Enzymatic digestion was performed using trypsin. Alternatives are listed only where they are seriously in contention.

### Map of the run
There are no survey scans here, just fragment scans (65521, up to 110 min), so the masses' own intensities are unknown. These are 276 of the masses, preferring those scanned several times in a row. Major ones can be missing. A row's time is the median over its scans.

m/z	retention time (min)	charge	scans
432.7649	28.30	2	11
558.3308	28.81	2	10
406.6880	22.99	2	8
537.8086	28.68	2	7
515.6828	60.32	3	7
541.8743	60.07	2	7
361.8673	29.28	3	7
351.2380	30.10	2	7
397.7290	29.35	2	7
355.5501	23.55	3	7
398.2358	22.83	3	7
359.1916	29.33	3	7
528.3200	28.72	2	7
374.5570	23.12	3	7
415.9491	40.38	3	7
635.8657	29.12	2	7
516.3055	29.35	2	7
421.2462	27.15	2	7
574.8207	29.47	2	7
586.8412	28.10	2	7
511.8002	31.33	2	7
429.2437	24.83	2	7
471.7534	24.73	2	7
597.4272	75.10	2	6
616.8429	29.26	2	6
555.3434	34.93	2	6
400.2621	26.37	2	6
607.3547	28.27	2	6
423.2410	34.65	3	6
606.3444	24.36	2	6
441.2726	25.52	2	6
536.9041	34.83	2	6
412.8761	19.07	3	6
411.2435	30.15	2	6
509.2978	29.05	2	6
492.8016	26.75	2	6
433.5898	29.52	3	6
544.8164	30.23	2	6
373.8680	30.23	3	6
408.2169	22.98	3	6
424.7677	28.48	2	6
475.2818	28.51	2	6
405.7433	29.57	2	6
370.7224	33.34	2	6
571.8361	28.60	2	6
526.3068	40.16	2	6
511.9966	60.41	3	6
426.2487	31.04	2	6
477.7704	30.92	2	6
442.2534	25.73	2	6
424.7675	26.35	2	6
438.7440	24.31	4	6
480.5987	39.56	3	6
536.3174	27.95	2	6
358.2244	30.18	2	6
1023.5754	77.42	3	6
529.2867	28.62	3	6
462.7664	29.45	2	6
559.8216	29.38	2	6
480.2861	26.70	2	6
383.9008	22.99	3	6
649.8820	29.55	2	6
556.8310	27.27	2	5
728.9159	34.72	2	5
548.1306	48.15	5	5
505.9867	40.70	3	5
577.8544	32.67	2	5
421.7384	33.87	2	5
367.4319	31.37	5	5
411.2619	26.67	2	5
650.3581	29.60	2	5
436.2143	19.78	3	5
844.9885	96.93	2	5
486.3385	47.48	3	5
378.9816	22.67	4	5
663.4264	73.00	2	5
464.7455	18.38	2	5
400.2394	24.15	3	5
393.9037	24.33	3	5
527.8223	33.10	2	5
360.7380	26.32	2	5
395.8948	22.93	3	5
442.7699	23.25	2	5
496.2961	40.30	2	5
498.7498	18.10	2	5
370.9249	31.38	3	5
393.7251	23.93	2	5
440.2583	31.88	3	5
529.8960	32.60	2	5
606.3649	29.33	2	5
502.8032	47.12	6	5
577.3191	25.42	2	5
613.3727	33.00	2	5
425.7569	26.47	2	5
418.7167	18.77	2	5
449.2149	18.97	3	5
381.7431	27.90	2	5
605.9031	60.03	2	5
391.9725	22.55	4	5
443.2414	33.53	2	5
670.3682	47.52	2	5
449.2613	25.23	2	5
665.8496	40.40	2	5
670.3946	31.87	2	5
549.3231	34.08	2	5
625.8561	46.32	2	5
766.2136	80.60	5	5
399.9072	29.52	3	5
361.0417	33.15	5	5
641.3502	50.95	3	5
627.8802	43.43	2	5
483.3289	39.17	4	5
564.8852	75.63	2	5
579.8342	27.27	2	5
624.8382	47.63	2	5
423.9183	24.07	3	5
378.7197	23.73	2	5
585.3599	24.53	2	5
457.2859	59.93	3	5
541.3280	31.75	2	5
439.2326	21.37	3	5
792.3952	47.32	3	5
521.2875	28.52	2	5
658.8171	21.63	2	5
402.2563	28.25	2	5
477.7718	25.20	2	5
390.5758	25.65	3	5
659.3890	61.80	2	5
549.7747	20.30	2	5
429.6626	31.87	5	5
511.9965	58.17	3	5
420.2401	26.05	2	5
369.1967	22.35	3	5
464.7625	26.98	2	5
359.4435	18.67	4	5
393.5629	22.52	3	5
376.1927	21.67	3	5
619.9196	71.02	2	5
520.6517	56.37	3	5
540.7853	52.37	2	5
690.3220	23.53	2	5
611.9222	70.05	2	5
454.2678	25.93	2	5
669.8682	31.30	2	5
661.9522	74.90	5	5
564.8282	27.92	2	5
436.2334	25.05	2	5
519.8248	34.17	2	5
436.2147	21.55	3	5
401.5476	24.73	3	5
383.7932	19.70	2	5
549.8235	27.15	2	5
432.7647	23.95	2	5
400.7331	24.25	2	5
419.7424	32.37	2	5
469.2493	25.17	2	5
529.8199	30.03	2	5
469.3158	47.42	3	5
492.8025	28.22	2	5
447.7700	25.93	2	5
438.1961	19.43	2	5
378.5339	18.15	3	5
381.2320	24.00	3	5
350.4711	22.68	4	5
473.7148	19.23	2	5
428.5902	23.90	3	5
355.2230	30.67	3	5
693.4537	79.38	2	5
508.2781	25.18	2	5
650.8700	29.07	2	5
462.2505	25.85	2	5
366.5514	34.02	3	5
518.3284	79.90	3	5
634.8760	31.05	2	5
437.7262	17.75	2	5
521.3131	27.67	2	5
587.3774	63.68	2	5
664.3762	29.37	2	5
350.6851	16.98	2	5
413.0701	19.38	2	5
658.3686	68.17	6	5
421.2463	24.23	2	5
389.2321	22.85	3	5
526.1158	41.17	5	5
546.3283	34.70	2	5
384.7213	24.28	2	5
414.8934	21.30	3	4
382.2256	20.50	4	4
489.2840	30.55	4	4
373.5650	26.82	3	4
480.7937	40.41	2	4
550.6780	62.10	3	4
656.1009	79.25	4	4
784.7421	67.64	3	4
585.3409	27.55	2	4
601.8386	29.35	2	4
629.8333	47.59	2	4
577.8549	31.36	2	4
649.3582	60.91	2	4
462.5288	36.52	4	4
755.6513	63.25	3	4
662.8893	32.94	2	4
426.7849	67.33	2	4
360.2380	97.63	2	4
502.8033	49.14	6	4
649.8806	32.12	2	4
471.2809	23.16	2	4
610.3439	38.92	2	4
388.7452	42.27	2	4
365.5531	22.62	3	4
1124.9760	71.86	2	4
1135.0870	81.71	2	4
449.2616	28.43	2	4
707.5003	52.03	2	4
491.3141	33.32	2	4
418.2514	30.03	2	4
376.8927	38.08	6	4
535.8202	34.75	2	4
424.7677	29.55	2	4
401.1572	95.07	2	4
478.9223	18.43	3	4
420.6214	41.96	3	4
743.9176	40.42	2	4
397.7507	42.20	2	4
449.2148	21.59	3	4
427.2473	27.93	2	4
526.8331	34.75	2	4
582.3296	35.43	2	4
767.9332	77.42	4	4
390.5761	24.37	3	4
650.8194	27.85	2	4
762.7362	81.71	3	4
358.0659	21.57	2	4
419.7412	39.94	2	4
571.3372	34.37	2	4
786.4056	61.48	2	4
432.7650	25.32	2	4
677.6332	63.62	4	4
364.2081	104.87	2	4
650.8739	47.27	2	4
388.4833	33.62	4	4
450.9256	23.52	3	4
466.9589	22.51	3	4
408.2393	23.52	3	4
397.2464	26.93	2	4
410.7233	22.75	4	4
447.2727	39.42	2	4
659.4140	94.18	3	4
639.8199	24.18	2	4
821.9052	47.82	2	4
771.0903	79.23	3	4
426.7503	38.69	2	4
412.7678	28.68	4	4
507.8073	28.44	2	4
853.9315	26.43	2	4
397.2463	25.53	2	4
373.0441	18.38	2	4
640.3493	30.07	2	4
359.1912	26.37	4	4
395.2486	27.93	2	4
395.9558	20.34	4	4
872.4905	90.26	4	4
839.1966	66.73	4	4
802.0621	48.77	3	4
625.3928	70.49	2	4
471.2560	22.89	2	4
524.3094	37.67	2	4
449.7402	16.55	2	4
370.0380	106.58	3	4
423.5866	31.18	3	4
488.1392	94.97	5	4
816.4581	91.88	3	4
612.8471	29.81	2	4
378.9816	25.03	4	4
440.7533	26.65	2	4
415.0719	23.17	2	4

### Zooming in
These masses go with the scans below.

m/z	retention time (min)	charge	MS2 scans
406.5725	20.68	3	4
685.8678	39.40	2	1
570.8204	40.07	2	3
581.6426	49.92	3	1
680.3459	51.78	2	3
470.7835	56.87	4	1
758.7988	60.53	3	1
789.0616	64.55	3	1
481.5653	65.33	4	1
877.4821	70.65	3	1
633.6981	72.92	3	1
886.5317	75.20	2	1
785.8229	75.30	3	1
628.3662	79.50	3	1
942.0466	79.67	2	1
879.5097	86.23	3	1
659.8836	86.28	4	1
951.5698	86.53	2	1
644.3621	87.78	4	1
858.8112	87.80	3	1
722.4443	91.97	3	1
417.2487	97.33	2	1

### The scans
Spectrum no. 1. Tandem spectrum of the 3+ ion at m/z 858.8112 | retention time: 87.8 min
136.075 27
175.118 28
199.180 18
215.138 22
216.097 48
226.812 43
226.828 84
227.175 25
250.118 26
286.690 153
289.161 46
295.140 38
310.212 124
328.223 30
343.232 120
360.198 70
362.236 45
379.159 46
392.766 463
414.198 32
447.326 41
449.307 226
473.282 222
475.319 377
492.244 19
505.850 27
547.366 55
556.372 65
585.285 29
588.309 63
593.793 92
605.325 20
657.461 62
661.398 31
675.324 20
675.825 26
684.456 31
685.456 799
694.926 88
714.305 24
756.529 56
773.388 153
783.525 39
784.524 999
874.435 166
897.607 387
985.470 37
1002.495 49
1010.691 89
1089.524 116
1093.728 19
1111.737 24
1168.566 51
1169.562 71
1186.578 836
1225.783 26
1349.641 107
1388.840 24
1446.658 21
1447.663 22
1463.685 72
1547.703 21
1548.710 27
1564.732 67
Proposed peptides: {"(tmtpro)-GLPLVLLTNYPSQTGQDLANR": "very high"}
Assignments:
| m/z | ion |
|---|---|
| 136.075 | Y immonium |
| 175.118 | y1 |
| 199.180 | int(LL-CO) |
| 215.138 | int(LT) |
| 216.097 | int(TN) |
| 227.175 | int(LL) |
| 289.161 | y2 |
| 310.212 | int(PLV) |
| 328.223 | int(LLT) |
| 360.198 | y3 |
| 362.236 | b1 |
| 379.159 | int(TNY) |
| 414.198 | int(PSQT) |
| 447.326 | a2 |
| 473.282 | y4 |
| 475.319 | b2 |
| 492.244 | int(LTNY) |
| 585.285 | y11-NH3++ |
| 588.309 | y5 |
| 593.793 | y11++ |
| 657.461 | a4 |
| 675.324 | y12++ |
| 675.825 | y12++ M+1 |
| 685.456 | b4 |
| 756.529 | a5 |
| 773.388 | y7 |
| 784.524 | b5 |
| 874.435 | y8 |
| 897.607 | b6 |
| 985.470 | y9-NH3 |
| 1002.495 | y9 |
| 1010.691 | b7 |
| 1089.524 | y10 |
| 1093.728 | b8-H2O |
| 1111.737 | b8 |
| 1168.566 | y11-H2O |
| 1169.562 | y11-NH3 |
| 1186.578 | y11 |
| 1225.783 | b9 |
| 1349.641 | y12 |
| 1388.840 | b10 |
| 1446.658 | y13-NH3 |
| 1447.663 | y13-NH3 M+1 |
| 1463.685 | y13 |
| 1547.703 | y14-NH3 |
| 1548.710 | y14-NH3 M+1 |
| 1564.732 | y14 |

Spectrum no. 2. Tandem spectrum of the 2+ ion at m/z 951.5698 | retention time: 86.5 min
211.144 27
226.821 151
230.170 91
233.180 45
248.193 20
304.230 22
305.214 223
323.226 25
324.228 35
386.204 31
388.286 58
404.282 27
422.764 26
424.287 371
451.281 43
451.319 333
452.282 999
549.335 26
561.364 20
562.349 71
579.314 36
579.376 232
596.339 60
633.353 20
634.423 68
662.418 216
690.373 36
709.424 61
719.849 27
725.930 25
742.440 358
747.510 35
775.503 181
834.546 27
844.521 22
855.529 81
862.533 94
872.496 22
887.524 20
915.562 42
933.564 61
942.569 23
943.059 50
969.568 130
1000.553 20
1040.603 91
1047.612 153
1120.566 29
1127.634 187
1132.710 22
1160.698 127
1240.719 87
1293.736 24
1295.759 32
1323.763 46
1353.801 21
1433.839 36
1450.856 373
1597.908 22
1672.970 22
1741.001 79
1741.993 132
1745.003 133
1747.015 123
Proposed peptides: {"(tmtpro)-FPLLSANIYQK(tmtpro)": "very high"}
Assignments:
| m/z | ion |
|---|---|
| 211.144 | int(PL) |
| 305.214 | tag ion |
| 324.228 | int(PLL) |
| 386.204 | int(LSAN) |
| 424.287 | a1 |
| 451.319 | y1 |
| 452.282 | b1 |
| 549.335 | b2 |
| 561.364 | y2-H2O |
| 562.349 | y2-NH3 |
| 579.376 | y2 |
| 596.339 | int(PLLSAN) |
| 634.423 | a3 |
| 662.418 | b3 |
| 725.930 | y10++ |
| 742.440 | y3 |
| 747.510 | a4 |
| 775.503 | b4 |
| 844.521 | b5-H2O |
| 855.529 | y4 |
| 862.533 | b5 |
| 915.562 | b6-H2O |
| 933.564 | b6 |
| 942.569 | precursor-H2O++ |
| 943.059 | precursor-NH3++ |
| 969.568 | y5 |
| 1040.603 | y6 |
| 1047.612 | b7 |
| 1127.634 | y7 |
| 1132.710 | a8 |
| 1160.698 | b8 |
| 1240.719 | y8 |
| 1295.759 | a9 |
| 1323.763 | b9 |
| 1353.801 | y9 |
| 1450.856 | y10 |

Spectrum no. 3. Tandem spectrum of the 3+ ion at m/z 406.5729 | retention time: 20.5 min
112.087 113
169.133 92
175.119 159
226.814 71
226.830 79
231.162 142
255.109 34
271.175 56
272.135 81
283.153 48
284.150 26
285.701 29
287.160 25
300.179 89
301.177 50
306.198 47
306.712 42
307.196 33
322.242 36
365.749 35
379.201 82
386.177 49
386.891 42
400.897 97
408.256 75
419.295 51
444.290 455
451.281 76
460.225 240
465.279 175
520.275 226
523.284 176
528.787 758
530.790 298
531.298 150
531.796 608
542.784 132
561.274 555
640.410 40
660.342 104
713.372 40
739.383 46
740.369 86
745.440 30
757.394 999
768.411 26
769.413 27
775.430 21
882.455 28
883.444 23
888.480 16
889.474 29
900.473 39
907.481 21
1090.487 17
Proposed peptides: {"(tmtpro)-RPVTGNNR": "very high"}
Assignments:
| m/z | ion |
|---|---|
| 112.087 | R-NH3 immonium |
| 175.119 | y1 |
| 231.162 | b1++ |
| 271.175 | b2-NH3++ |
| 272.135 | y2-NH3 |
| 379.201 | y7++ |
| 386.177 | y3-NH3 |
| 400.897 | precursor-NH3+++ |
| 408.256 | b5++ |
| 460.225 | y4 |
| 465.279 | b6++ |
| 561.274 | y5 |
| 640.410 | b3-NH3 |
| 660.342 | y6 |
| 739.383 | y7-H2O |
| 740.369 | y7-NH3 |
| 757.394 | y7 |

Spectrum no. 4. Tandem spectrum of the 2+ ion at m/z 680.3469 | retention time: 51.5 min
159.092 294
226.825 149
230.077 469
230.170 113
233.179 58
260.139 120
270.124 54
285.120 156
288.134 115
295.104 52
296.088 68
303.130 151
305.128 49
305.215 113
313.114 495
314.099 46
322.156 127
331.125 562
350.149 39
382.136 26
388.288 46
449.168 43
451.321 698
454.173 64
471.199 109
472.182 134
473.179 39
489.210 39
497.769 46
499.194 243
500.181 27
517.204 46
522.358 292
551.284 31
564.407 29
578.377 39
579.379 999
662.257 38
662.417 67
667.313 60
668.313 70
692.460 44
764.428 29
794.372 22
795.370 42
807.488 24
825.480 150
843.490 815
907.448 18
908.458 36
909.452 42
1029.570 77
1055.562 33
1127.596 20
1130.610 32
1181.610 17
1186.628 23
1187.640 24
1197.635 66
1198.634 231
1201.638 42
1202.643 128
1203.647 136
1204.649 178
Proposed peptides: {"DNTWYTGAK(tmtpro)": "very high"}
Assignments:
| m/z | ion |
|---|---|
| 159.092 | W immonium |
| 230.077 | b2 |
| 260.139 | int(TW-CO) |
| 270.124 | int(TW-H2O) |
| 288.134 | int(TW) |
| 303.130 | a3 |
| 305.215 | tag ion |
| 313.114 | b3-H2O |
| 314.099 | b3-NH3 |
| 322.156 | int(WY-CO) |
| 331.125 | b3 |
| 350.149 | int(WY) |
| 451.321 | y1 |
| 489.210 | a4 |
| 499.194 | b4-H2O |
| 500.181 | b4-NH3 |
| 517.204 | b4 |
| 522.358 | y2 |
| 579.379 | y3 |
| 662.257 | b5-H2O |
| 662.417 | y4-H2O |
| 825.480 | y5-H2O |
| 843.490 | y5 |
| 1029.570 | y6 |
| 1130.610 | y7 |

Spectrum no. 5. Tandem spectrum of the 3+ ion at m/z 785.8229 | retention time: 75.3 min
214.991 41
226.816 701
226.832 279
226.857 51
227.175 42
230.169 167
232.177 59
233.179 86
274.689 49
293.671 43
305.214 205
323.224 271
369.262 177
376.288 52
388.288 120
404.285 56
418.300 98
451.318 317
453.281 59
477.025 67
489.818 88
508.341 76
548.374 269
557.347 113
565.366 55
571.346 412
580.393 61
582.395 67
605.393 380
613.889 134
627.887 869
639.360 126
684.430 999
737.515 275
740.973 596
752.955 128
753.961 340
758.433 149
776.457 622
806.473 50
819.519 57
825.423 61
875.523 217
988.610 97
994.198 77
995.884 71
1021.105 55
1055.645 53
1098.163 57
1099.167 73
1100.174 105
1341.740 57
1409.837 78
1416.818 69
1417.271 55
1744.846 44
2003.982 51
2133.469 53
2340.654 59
Proposed peptides: {"(tmtpro)-K(tmtpro)PGSYLLLVGNGPK(tmtpro)": "very high"}
Assignments:
| m/z | ion |
|---|---|
| 227.175 | int(LL) |
| 274.689 | y2++ |
| 305.214 | tag ion |
| 369.262 | b1++ |
| 451.318 | y1 |
| 489.818 | b4++ |
| 548.374 | y2 |
| 571.346 | b5++ |
| 605.393 | y3 |
| 627.887 | b6++ |
| 684.430 | b7++ |
| 737.515 | b1 |
| 740.973 | b8++ |
| 776.457 | y5 |
| 875.523 | y6 |
| 988.610 | y7 |

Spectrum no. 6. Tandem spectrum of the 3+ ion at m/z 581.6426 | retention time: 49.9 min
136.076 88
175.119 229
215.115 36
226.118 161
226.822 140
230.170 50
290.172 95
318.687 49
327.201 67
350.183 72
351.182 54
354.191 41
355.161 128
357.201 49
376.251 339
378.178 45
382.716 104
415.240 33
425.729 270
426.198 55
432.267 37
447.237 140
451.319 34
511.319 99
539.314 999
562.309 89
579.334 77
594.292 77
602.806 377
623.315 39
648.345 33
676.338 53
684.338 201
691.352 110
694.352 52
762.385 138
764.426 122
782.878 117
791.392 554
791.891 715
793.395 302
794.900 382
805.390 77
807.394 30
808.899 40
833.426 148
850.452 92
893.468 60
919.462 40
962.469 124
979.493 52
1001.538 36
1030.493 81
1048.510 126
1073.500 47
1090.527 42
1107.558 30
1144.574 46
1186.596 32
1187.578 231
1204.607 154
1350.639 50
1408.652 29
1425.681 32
Proposed peptides: {"(tmtpro)-AYPQEAAEFTRR": "very high"}
Assignments:
| m/z | ion |
|---|---|
| 136.076 | Y immonium |
| 175.119 | y1 |
| 226.118 | int(PQ) |
| 290.172 | y4++ |
| 355.161 | int(PQE) |
| 376.251 | b1 |
| 415.240 | y3-NH3 |
| 425.729 | y7++ |
| 426.198 | int(PQEA) |
| 432.267 | y3 |
| 511.319 | a2 |
| 539.314 | b2 |
| 562.309 | y4-NH3 |
| 579.334 | y4 |
| 594.292 | y10-NH3++ |
| 602.806 | y10++ |
| 684.338 | y11++ |
| 691.352 | y5-NH3 |
| 762.385 | y6-NH3 |
| 764.426 | b4 |
| 833.426 | y7-NH3 |
| 850.452 | y7 |
| 893.468 | b5 |
| 962.469 | y8-NH3 |
| 979.493 | y8 |
| 1090.527 | y9-NH3 |
| 1107.558 | y9 |
| 1186.596 | y10-H2O |
| 1187.578 | y10-NH3 |
| 1204.607 | y10 |
| 1350.639 | y11-NH3 |

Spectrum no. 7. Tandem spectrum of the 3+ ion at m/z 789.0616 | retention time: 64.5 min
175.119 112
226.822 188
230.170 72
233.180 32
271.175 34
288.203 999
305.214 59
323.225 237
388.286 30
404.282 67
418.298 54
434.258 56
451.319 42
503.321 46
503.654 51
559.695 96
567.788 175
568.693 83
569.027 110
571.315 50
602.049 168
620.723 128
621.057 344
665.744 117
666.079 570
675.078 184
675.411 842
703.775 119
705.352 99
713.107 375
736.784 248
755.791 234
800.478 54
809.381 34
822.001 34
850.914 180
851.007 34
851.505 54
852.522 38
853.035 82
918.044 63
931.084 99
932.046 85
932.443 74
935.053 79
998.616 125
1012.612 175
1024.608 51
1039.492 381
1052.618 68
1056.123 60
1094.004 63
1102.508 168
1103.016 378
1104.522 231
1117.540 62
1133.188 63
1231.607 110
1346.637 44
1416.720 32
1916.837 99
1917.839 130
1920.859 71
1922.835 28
Proposed peptides: {"(tmtpro)-LSNERDDFQYQYVDIR": "very high"}
Assignments:
| m/z | ion |
|---|---|
| 175.119 | y1 |
| 271.175 | y2-NH3 |
| 288.203 | y2 |
| 305.214 | tag ion |
| 418.298 | b1 |
| 567.788 | b7++ |
| 705.352 | b9++ |
| 809.381 | y12++ |
| 850.914 | b11++ |
| 932.443 | b12++ |
| 1039.492 | b14++ |
| 1117.540 | b7-NH3 |
| 1231.607 | y9 |
| 1346.637 | y10 |

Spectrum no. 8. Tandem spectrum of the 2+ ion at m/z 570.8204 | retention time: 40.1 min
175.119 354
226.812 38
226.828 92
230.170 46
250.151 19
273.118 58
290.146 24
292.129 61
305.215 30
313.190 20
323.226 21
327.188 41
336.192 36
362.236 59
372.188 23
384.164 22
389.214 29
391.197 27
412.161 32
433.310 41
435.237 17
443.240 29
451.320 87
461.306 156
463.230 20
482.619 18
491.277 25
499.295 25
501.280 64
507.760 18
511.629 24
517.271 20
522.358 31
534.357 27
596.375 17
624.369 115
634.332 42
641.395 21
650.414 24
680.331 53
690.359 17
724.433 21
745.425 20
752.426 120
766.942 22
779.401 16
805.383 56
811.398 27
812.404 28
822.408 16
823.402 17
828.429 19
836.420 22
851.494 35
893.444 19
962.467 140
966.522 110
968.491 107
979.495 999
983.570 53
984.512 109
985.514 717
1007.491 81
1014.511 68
Proposed peptides: {"(tmtpro)-GVYQVDR": "very high"}
Assignments:
| m/z | ion |
|---|---|
| 175.119 | y1 |
| 273.118 | y2-NH3 |
| 290.146 | y2 |
| 305.215 | tag ion |
| 362.236 | b1 |
| 372.188 | y3-NH3 |
| 389.214 | y3 |
| 391.197 | int(VYQ) |
| 433.310 | a2 |
| 461.306 | b2 |
| 517.271 | y4 |
| 596.375 | a3 |
| 624.369 | b3 |
| 680.331 | y5 |
| 724.433 | a4 |
| 752.426 | b4 |
| 779.401 | y6 |
| 851.494 | b5 |
| 966.522 | b6 |

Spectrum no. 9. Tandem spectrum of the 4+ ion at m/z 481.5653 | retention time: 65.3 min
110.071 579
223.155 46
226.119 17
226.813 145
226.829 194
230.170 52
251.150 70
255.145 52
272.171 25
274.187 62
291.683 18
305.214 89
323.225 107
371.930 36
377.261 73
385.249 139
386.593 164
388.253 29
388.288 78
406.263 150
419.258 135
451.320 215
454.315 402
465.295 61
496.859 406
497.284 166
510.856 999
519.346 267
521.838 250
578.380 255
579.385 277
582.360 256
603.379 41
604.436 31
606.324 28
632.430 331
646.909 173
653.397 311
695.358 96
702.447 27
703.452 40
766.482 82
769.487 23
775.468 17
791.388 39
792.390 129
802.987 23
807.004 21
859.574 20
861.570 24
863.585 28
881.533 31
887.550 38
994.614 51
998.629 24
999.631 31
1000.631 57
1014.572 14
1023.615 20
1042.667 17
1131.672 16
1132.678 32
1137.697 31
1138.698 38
Proposed peptides: {"(tmtpro)-LK(tmtpro)GIHLAMK(tmtpro)": "very high"}
Assignments:
| m/z | ion |
|---|---|
| 110.071 | H immonium |
| 223.155 | int(IH-CO) |
| 251.150 | int(IH) |
| 291.683 | y2++ |
| 305.214 | tag ion |
| 386.593 | b5+++ |
| 451.320 | y1 |
| 454.315 | b3++ |
| 510.856 | b4++ |
| 579.385 | b5++ |
| 582.360 | y2 |
| 653.397 | y3 |
| 766.482 | y4 |

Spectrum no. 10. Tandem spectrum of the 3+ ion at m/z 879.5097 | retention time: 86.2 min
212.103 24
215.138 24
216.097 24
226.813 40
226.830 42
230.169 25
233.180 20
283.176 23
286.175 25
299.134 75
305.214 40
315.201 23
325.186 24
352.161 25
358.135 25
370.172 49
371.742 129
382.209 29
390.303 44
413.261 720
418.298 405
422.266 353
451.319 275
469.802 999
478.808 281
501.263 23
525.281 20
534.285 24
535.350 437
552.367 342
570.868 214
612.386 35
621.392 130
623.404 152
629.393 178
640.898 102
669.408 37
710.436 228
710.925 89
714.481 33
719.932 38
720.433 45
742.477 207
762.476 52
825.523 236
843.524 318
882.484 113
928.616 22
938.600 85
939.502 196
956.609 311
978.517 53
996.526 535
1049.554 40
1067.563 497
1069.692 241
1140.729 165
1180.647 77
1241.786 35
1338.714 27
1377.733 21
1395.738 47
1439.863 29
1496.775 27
Proposed peptides: {"(tmtpro)-LPNITILATGGTIAGGGDSATK(tmtpro)": "very high"}
Assignments:
| m/z | ion |
|---|---|
| 212.103 | int(PN) |
| 215.138 | int(IT) |
| 216.097 | int(TGG) |
| 286.175 | int(LAT) |
| 305.214 | tag ion |
| 325.186 | int(PNI) |
| 390.303 | a1 |
| 418.298 | b1 |
| 451.319 | y1 |
| 525.281 | y9-H2O++ |
| 534.285 | y9++ |
| 552.367 | y2 |
| 623.404 | y3 |
| 629.393 | b3 |
| 710.436 | y4 |
| 714.481 | a4 |
| 742.477 | b4 |
| 843.524 | b5 |
| 882.484 | y6 |
| 928.616 | a6 |
| 938.600 | b6-H2O |
| 939.502 | y7 |
| 956.609 | b6 |
| 978.517 | y8-H2O |
| 996.526 | y8 |
| 1049.554 | y9-H2O |
| 1067.563 | y9 |
| 1069.692 | b7 |
| 1140.729 | b8 |
| 1180.647 | y10 |
| 1241.786 | b9 |
| 1338.714 | y12 |
| 1377.733 | y13-H2O |
| 1395.738 | y13 |
| 1496.775 | y14 |

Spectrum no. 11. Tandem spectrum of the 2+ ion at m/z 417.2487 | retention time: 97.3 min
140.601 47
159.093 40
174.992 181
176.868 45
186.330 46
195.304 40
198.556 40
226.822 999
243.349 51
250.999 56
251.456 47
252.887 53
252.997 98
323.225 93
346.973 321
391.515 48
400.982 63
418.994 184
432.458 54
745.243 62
Proposed peptides: unknown

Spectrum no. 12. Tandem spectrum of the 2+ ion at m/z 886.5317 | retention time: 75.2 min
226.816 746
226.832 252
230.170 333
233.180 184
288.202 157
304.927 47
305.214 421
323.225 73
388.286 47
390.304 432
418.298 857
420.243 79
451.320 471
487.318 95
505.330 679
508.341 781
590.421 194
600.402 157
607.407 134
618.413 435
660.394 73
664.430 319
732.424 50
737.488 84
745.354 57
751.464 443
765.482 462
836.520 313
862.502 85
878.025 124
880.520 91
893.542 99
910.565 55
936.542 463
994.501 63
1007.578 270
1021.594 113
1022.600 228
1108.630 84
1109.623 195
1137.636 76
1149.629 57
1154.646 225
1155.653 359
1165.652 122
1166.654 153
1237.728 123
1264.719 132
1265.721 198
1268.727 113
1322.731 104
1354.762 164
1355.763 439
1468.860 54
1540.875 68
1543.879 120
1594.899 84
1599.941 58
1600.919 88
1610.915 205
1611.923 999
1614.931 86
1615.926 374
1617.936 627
Proposed peptides: {"(tmtpro)-ISIFAGQSGVGK(tmtpro)": "very high"}
Assignments:
| m/z | ion |
|---|---|
| 305.214 | tag ion |
| 390.304 | a1 |
| 418.298 | b1 |
| 451.320 | y1 |
| 487.318 | b2-H2O |
| 505.330 | b2 |
| 508.341 | y2 |
| 590.421 | a3 |
| 600.402 | b3-H2O |
| 607.407 | y3 |
| 618.413 | b3 |
| 664.430 | y4 |
| 737.488 | a4 |
| 751.464 | y5 |
| 765.482 | b4 |
| 836.520 | b5 |
| 878.025 | precursor-NH3++ |
| 893.542 | b6 |
| 936.542 | y7 |
| 1007.578 | y8 |
| 1021.594 | b7 |
| 1108.630 | b8 |
| 1154.646 | y9 |
| 1165.652 | b9 |
| 1166.654 | b9 M+1 |
| 1264.719 | b10 |
| 1265.721 | b10 M+1 |
| 1354.762 | y11 |

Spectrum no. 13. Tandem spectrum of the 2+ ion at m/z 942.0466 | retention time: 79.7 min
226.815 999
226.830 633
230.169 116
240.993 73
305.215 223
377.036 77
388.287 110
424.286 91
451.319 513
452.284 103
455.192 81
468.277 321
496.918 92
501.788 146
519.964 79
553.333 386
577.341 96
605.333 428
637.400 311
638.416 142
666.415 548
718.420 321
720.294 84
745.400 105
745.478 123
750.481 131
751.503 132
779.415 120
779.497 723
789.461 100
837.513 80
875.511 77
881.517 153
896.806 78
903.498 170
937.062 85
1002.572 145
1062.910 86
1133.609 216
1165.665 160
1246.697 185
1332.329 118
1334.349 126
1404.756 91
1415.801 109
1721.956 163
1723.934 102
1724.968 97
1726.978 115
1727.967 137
Proposed peptides: {"(tmtpro)-YHIANVMLWK(tmtpro)": "moderate", "(tmtpro)-YHIANVMIWK(tmtpro)": "very low"}
These differ only by I and L, which have the same mass.
Assignments (top candidate):
| m/z | ion |
|---|---|
| 305.215 | tag ion |
| 451.319 | y1 |
| 468.277 | b1 |
| 501.788 | b6++ |
| 577.341 | a2 |
| 605.333 | b2 |
| 637.400 | y2 |
| 718.420 | b3 |
| 750.481 | y3 |
| 789.461 | b4 |
| 881.517 | y4 |
| 903.498 | b5 |
| 1002.572 | b6 |
| 1133.609 | b7 |
| 1165.665 | y7 |
| 1246.697 | b8 |
| 1415.801 | y9 |

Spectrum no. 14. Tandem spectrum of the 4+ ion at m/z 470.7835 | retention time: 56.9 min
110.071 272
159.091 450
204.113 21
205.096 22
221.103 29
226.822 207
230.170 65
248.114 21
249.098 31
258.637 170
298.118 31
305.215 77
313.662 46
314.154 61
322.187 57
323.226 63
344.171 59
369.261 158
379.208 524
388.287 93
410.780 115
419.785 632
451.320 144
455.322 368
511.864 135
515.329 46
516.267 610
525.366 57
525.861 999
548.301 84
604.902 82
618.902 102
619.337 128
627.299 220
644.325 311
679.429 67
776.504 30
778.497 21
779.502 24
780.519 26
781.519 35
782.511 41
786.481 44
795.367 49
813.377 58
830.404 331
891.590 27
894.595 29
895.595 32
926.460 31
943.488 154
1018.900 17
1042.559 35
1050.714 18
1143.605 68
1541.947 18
Proposed peptides: {"(tmtpro)-K(tmtpro)TVIWQHGFR": "very high"}
Assignments:
| m/z | ion |
|---|---|
| 110.071 | H immonium |
| 159.091 | W immonium |
| 205.096 | int(GF) |
| 258.637 | y4++ |
| 305.215 | tag ion |
| 314.154 | y5-NH3++ |
| 322.187 | y2 |
| 369.261 | b1++ |
| 379.208 | y3 |
| 410.780 | b2-H2O++ |
| 419.785 | b2++ |
| 516.267 | y4 |
| 525.861 | b4++ |
| 618.902 | b5++ |
| 627.299 | y5-NH3 |
| 644.325 | y5 |
| 813.377 | y6-NH3 |
| 830.404 | y6 |
| 926.460 | y7-NH3 |
| 943.488 | y7 |
| 1042.559 | y8 |
| 1050.714 | b4 |
| 1143.605 | y9 |

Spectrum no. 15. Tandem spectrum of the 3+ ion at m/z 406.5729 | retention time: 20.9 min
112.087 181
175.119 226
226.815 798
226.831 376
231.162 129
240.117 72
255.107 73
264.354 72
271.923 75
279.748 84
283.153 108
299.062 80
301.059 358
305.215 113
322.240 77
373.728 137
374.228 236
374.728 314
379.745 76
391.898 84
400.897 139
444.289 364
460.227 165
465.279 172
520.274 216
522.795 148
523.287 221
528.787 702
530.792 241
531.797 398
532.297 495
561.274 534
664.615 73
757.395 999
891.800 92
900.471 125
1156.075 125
The same precursor as scan 3 and at about the same time. The peaks in common include scan 3's b1++, b6++, y1, y4, y5 and y7.
Proposed peptides: {"(tmtpro)-RPVTGNNR": "very high"}
Assignments:
| m/z | ion |
|---|---|
| 112.087 | R-NH3 immonium |
| 175.119 | y1 |
| 231.162 | b1++ |
| 305.215 | tag ion |
| 379.745 | b4++ |
| 400.897 | precursor-NH3+++ |
| 460.227 | y4 |
| 465.279 | b6++ |
| 561.274 | y5 |
| 757.395 | y7 |

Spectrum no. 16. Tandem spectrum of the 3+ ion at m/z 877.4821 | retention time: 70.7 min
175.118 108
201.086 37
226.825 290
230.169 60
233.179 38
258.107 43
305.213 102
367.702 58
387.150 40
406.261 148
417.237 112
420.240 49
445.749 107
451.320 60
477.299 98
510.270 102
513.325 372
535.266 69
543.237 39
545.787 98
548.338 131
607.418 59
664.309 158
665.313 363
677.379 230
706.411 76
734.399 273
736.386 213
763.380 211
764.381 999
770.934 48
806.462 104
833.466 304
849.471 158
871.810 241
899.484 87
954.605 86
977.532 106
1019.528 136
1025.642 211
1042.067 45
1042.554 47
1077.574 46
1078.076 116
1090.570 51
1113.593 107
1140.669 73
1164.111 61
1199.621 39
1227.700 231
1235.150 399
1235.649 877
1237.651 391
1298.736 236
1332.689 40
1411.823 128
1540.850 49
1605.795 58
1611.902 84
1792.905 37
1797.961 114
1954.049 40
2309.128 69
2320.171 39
Proposed peptides: {"(tmtpro)-TAAEGVGEAELASDAAYLK(tmtpro)R": "very high"}
Assignments:
| m/z | ion |
|---|---|
| 175.118 | y1 |
| 201.086 | int(AE) |
| 258.107 | int(AEG) |
| 305.213 | tag ion |
| 387.150 | int(GEAE) |
| 406.261 | b1 |
| 477.299 | b2 |
| 513.325 | y6++ |
| 548.338 | b3 |
| 607.418 | y2 |
| 677.379 | b4 |
| 706.411 | y10++ |
| 734.399 | b5 |
| 770.934 | y11++ |
| 806.462 | y12++ |
| 833.466 | b6 |
| 871.810 | precursor-NH3+++ |
| 899.484 | y14++ |
| 954.605 | y5 |
| 977.532 | y16++ |
| 1019.528 | b8 |
| 1025.642 | y6 |
| 1077.574 | y18++ |
| 1078.076 | y18++ M+1 |
| 1090.570 | b9 |
| 1140.669 | y7 |
| 1227.700 | y8 |
| 1298.736 | y9 |
| 1332.689 | b11 |
| 1411.823 | y10 |
| 1540.850 | y11 |
| 1605.795 | b14 |
| 1611.902 | y12 |
| 1797.961 | y14 |
| 1954.049 | y16 |

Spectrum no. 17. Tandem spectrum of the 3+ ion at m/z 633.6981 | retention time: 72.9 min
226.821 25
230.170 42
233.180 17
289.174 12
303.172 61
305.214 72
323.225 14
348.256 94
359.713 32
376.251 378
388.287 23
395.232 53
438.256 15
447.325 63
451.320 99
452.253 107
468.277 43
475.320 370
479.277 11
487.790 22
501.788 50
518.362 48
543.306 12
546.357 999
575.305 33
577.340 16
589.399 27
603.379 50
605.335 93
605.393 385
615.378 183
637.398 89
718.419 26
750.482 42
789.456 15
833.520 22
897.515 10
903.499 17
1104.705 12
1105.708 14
Proposed peptides: {"(tmtpro)-YHIANVM(ox)LWK(tmtpro)": "moderate", "(tmtpro)-YHIANVM(ox)IWK(tmtpro)": "very low"}
These differ only by I and L, which have the same mass.
Assignments (top candidate):
| m/z | ion |
|---|---|
| 303.172 | b2++ |
| 305.214 | tag ion |
| 359.713 | b3++ |
| 395.232 | b4++ |
| 451.320 | y1 |
| 452.253 | b5++ |
| 468.277 | b1 |
| 501.788 | b6++ |
| 575.305 | b7++ |
| 577.340 | a2 |
| 605.335 | b2 |
| 637.398 | y2 |
| 718.419 | b3 |
| 750.482 | y3 |
| 789.456 | b4 |
| 833.520 | y4-CH4SO |
| 897.515 | y4 |
| 903.499 | b5 |

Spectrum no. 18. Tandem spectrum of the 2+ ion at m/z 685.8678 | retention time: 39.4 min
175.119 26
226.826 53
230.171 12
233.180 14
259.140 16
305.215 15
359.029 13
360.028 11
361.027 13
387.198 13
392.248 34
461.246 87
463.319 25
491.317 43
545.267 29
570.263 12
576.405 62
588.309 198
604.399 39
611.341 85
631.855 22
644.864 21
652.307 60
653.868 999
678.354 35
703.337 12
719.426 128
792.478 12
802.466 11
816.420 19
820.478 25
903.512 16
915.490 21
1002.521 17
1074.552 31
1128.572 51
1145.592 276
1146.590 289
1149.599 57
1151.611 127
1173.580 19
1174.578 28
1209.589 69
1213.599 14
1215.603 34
Proposed peptides: {"(tmtpro)-SVIDTM(ox)QTR": "very high"}
Assignments:
| m/z | ion |
|---|---|
| 175.119 | y1 |
| 259.140 | y2-NH3 |
| 305.215 | tag ion |
| 387.198 | y3-NH3 |
| 392.248 | b1 |
| 463.319 | a2 |
| 491.317 | b2 |
| 576.405 | a3 |
| 588.309 | y5-CH4SO |
| 604.399 | b3 |
| 652.307 | y5 |
| 653.868 | precursor-CH4SO++ |
| 703.337 | y6-CH4SO |
| 719.426 | b4 |
| 792.478 | a5 |
| 802.466 | b5-H2O |
| 816.420 | y7-CH4SO |
| 820.478 | b5 |
| 903.512 | b6-CH4SO |
| 915.490 | y8-CH4SO |

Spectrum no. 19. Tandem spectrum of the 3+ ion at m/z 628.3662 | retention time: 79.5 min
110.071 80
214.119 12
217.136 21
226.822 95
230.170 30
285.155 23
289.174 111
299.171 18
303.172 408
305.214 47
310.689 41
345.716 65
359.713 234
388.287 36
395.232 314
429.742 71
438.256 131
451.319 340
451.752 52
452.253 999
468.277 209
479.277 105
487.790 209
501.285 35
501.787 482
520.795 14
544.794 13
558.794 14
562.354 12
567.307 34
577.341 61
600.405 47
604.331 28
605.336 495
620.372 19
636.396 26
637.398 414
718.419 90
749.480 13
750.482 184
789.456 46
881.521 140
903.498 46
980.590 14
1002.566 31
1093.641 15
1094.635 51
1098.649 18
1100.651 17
Proposed peptides: {"(tmtpro)-YHIANVMLWK(tmtpro)": "moderate", "(tmtpro)-YHIANVMIWK(tmtpro)": "very low"}
These differ only by I and L, which have the same mass.
Assignments (top candidate):
| m/z | ion |
|---|---|
| 110.071 | H immonium |
| 214.119 | int(NV) |
| 285.155 | int(ANV) |
| 299.171 | int(IAN) |
| 303.172 | b2++ |
| 305.214 | tag ion |
| 310.689 | y2-NH3++ |
| 359.713 | b3++ |
| 395.232 | b4++ |
| 451.319 | y1 |
| 452.253 | b5++ |
| 468.277 | b1 |
| 501.787 | b6++ |
| 558.794 | b7-NH3++ |
| 567.307 | b7++ |
| 577.341 | a2 |
| 605.336 | b2 |
| 620.372 | y2-NH3 |
| 637.398 | y2 |
| 718.419 | b3 |
| 750.482 | y3 |
| 789.456 | b4 |
| 881.521 | y4 |
| 903.498 | b5 |
| 980.590 | y5 |
| 1002.566 | b6 |
| 1094.635 | y6 |

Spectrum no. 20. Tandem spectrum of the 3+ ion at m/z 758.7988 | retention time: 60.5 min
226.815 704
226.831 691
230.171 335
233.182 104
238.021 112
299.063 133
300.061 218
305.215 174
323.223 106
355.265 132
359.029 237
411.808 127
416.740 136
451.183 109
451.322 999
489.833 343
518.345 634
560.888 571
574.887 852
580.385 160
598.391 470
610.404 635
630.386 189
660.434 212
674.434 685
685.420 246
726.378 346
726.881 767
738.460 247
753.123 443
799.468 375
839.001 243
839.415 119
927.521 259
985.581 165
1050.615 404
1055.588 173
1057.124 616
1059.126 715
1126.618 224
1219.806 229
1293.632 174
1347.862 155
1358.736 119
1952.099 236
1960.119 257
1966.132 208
Proposed peptides: {"(tmtpro)-K(tmtpro)LQGIAQQNSFK(tmtpro)": "very high"}
Assignments:
| m/z | ion |
|---|---|
| 305.215 | tag ion |
| 451.322 | y1 |
| 489.833 | b3++ |
| 518.345 | b4++ |
| 574.887 | b5++ |
| 598.391 | y2 |
| 610.404 | b6++ |
| 674.434 | b7++ |
| 685.420 | y3 |
| 738.460 | b8++ |
| 753.123 | precursor-NH3+++ |
| 799.468 | y4 |
| 839.001 | b10++ |
| 927.521 | y5 |
| 1055.588 | y6 |
| 1126.618 | y7 |
| 1219.806 | b6 |
| 1347.862 | b7 |

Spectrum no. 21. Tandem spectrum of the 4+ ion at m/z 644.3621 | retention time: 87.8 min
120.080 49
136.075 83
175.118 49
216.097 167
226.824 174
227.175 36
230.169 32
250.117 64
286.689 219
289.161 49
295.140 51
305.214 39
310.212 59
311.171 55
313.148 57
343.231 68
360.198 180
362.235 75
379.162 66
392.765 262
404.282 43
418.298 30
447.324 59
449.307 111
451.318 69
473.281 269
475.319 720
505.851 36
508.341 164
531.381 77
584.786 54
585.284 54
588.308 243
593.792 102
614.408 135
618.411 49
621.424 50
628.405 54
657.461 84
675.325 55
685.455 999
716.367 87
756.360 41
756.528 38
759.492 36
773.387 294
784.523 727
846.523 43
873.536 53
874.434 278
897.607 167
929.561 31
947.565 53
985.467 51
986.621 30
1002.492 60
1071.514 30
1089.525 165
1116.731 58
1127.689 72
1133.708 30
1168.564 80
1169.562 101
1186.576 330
The same neutral mass as scan 1, in a different charge state and at about the same time. Recurring here: scan 1's y5, y7, y8, y9, y10, y11, y11++ and y12++.
Proposed peptides: {"(tmtpro)-GLPLVLLTNYPSQTGQDLANR": "very high"}
Assignments:
| m/z | ion |
|---|---|
| 136.075 | Y immonium |
| 175.118 | y1 |
| 216.097 | int(TN) |
| 227.175 | int(LL) |
| 289.161 | y2 |
| 295.140 | int(PSQ-H2O) |
| 305.214 | tag ion |
| 310.212 | int(PLV) |
| 313.148 | int(PSQ) |
| 360.198 | y3 |
| 362.235 | b1 |
| 379.162 | int(TNY) |
| 447.324 | a2 |
| 473.281 | y4 |
| 475.319 | b2 |
| 584.786 | y11-H2O++ |
| 585.284 | y11-NH3++ |
| 588.308 | y5 |
| 593.792 | y11++ |
| 657.461 | a4 |
| 675.325 | y12++ |
| 685.455 | b4 |
| 716.367 | y6 |
| 756.360 | y7-NH3 |
| 756.528 | a5 |
| 773.387 | y7 |
| 784.523 | b5 |
| 874.434 | y8 |
| 897.607 | b6 |
| 985.467 | y9-NH3 |
| 1002.492 | y9 |
| 1071.514 | y10-H2O |
| 1089.525 | y10 |
| 1168.564 | y11-H2O |
| 1169.562 | y11-NH3 |
| 1186.576 | y11 |
Looks chimeric with: (tmtpro)-LISLDTFSQLGK(tmtpro) (3+, m/z 644.06): y1 451.318, y2 508.341, b2 531.381, b3 618.411, y3 621.424, b5 846.523, b6 947.565

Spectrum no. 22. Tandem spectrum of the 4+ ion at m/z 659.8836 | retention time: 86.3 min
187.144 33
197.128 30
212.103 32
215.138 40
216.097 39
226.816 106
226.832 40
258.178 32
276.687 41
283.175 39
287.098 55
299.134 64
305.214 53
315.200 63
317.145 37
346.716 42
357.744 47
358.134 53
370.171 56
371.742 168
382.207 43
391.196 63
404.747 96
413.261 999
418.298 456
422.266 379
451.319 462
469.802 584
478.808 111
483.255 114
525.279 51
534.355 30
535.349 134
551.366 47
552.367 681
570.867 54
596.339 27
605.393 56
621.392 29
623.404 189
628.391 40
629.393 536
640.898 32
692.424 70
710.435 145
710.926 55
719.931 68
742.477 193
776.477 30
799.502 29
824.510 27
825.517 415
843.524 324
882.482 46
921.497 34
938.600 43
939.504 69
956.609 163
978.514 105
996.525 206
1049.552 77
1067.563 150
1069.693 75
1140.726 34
Same neutral mass as scan 10, at another charge and at about the same time. Shared peaks include scan 10's y1, y2, y3, y4, y6, y7, y8 and y9.
Proposed peptides: {"(tmtpro)-LPNITILATGGTIAGGGDSATK(tmtpro)": "very high"}
Assignments:
| m/z | ion |
|---|---|
| 187.144 | int(IT-CO) |
| 197.128 | int(IT-H2O) |
| 212.103 | int(PN) |
| 215.138 | int(IT) |
| 216.097 | int(TGG) |
| 276.687 | y2++ |
| 287.098 | int(GGGD) |
| 305.214 | tag ion |
| 317.145 | int(TGGT) |
| 346.716 | y4-H2O++ |
| 418.298 | b1 |
| 451.319 | y1 |
| 525.279 | y9-H2O++ |
| 534.355 | y2-H2O |
| 552.367 | y2 |
| 605.393 | y3-H2O |
| 623.404 | y3 |
| 629.393 | b3 |
| 692.424 | y4-H2O |
| 710.435 | y4 |
| 742.477 | b4 |
| 825.517 | b5-H2O |
| 843.524 | b5 |
| 882.482 | y6 |
| 921.497 | y7-H2O |
| 938.600 | b6-H2O |
| 939.504 | y7 |
| 956.609 | b6 |
| 978.514 | y8-H2O |
| 996.525 | y8 |
| 1049.552 | y9-H2O |
| 1067.563 | y9 |
| 1069.693 | b7 |
| 1140.726 | b8 |

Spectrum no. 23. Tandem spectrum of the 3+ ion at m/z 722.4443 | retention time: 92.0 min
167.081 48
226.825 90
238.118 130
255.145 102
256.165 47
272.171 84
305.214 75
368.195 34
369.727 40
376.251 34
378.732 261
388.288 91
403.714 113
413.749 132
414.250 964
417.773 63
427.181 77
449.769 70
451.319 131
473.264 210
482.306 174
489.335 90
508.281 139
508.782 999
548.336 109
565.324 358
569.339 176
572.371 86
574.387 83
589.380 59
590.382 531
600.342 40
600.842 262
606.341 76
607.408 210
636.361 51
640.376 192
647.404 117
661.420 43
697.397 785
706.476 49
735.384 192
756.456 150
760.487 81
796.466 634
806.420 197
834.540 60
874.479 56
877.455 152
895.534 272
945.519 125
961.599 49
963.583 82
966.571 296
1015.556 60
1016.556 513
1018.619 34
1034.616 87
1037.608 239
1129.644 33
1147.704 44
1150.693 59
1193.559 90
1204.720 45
Proposed peptides: {"(tmtpro)-LGVFIEALGPGTVGVK(tmtpro)": "very high"}
Assignments:
| m/z | ion |
|---|---|
| 305.214 | tag ion |
| 451.319 | y1 |
| 574.387 | b3 |
| 590.382 | y3-NH3 |
| 607.408 | y3 |
| 706.476 | y4 |
| 796.466 | y13++ |
| 834.540 | b5 |
| 961.599 | y7 |
| 963.583 | b6 |
| 1018.619 | y8 |
| 1034.616 | b7 |
| 1147.704 | b8 |
| 1204.720 | b9 |

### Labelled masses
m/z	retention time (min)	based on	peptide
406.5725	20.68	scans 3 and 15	(tmtpro)-RPVTGNNR
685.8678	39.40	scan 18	(tmtpro)-SVIDTM(ox)QTR
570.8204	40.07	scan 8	(tmtpro)-GVYQVDR
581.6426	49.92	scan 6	(tmtpro)-AYPQEAAEFTRR
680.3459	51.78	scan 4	DNTWYTGAK(tmtpro)
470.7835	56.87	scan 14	(tmtpro)-K(tmtpro)TVIWQHGFR
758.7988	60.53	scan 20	(tmtpro)-K(tmtpro)LQGIAQQNSFK(tmtpro)
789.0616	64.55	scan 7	(tmtpro)-LSNERDDFQYQYVDIR
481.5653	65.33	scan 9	(tmtpro)-LK(tmtpro)GIHLAMK(tmtpro)
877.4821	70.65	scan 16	(tmtpro)-TAAEGVGEAELASDAAYLK(tmtpro)R
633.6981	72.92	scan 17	(tmtpro)-YHIANVM(ox)LWK(tmtpro) (I or L uncertain)
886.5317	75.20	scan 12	(tmtpro)-ISIFAGQSGVGK(tmtpro)
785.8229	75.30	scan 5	(tmtpro)-K(tmtpro)PGSYLLLVGNGPK(tmtpro)
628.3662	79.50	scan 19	(tmtpro)-YHIANVMLWK(tmtpro) (I or L uncertain)
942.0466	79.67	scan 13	(tmtpro)-YHIANVMLWK(tmtpro) (I or L uncertain)
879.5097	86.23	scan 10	(tmtpro)-LPNITILATGGTIAGGGDSATK(tmtpro)
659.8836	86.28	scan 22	(tmtpro)-LPNITILATGGTIAGGGDSATK(tmtpro)
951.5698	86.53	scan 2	(tmtpro)-FPLLSANIYQK(tmtpro)
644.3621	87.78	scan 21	(tmtpro)-GLPLVLLTNYPSQTGQDLANR
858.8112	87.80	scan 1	(tmtpro)-GLPLVLLTNYPSQTGQDLANR
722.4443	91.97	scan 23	(tmtpro)-LGVFIEALGPGTVGVK(tmtpro)
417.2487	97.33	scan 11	no label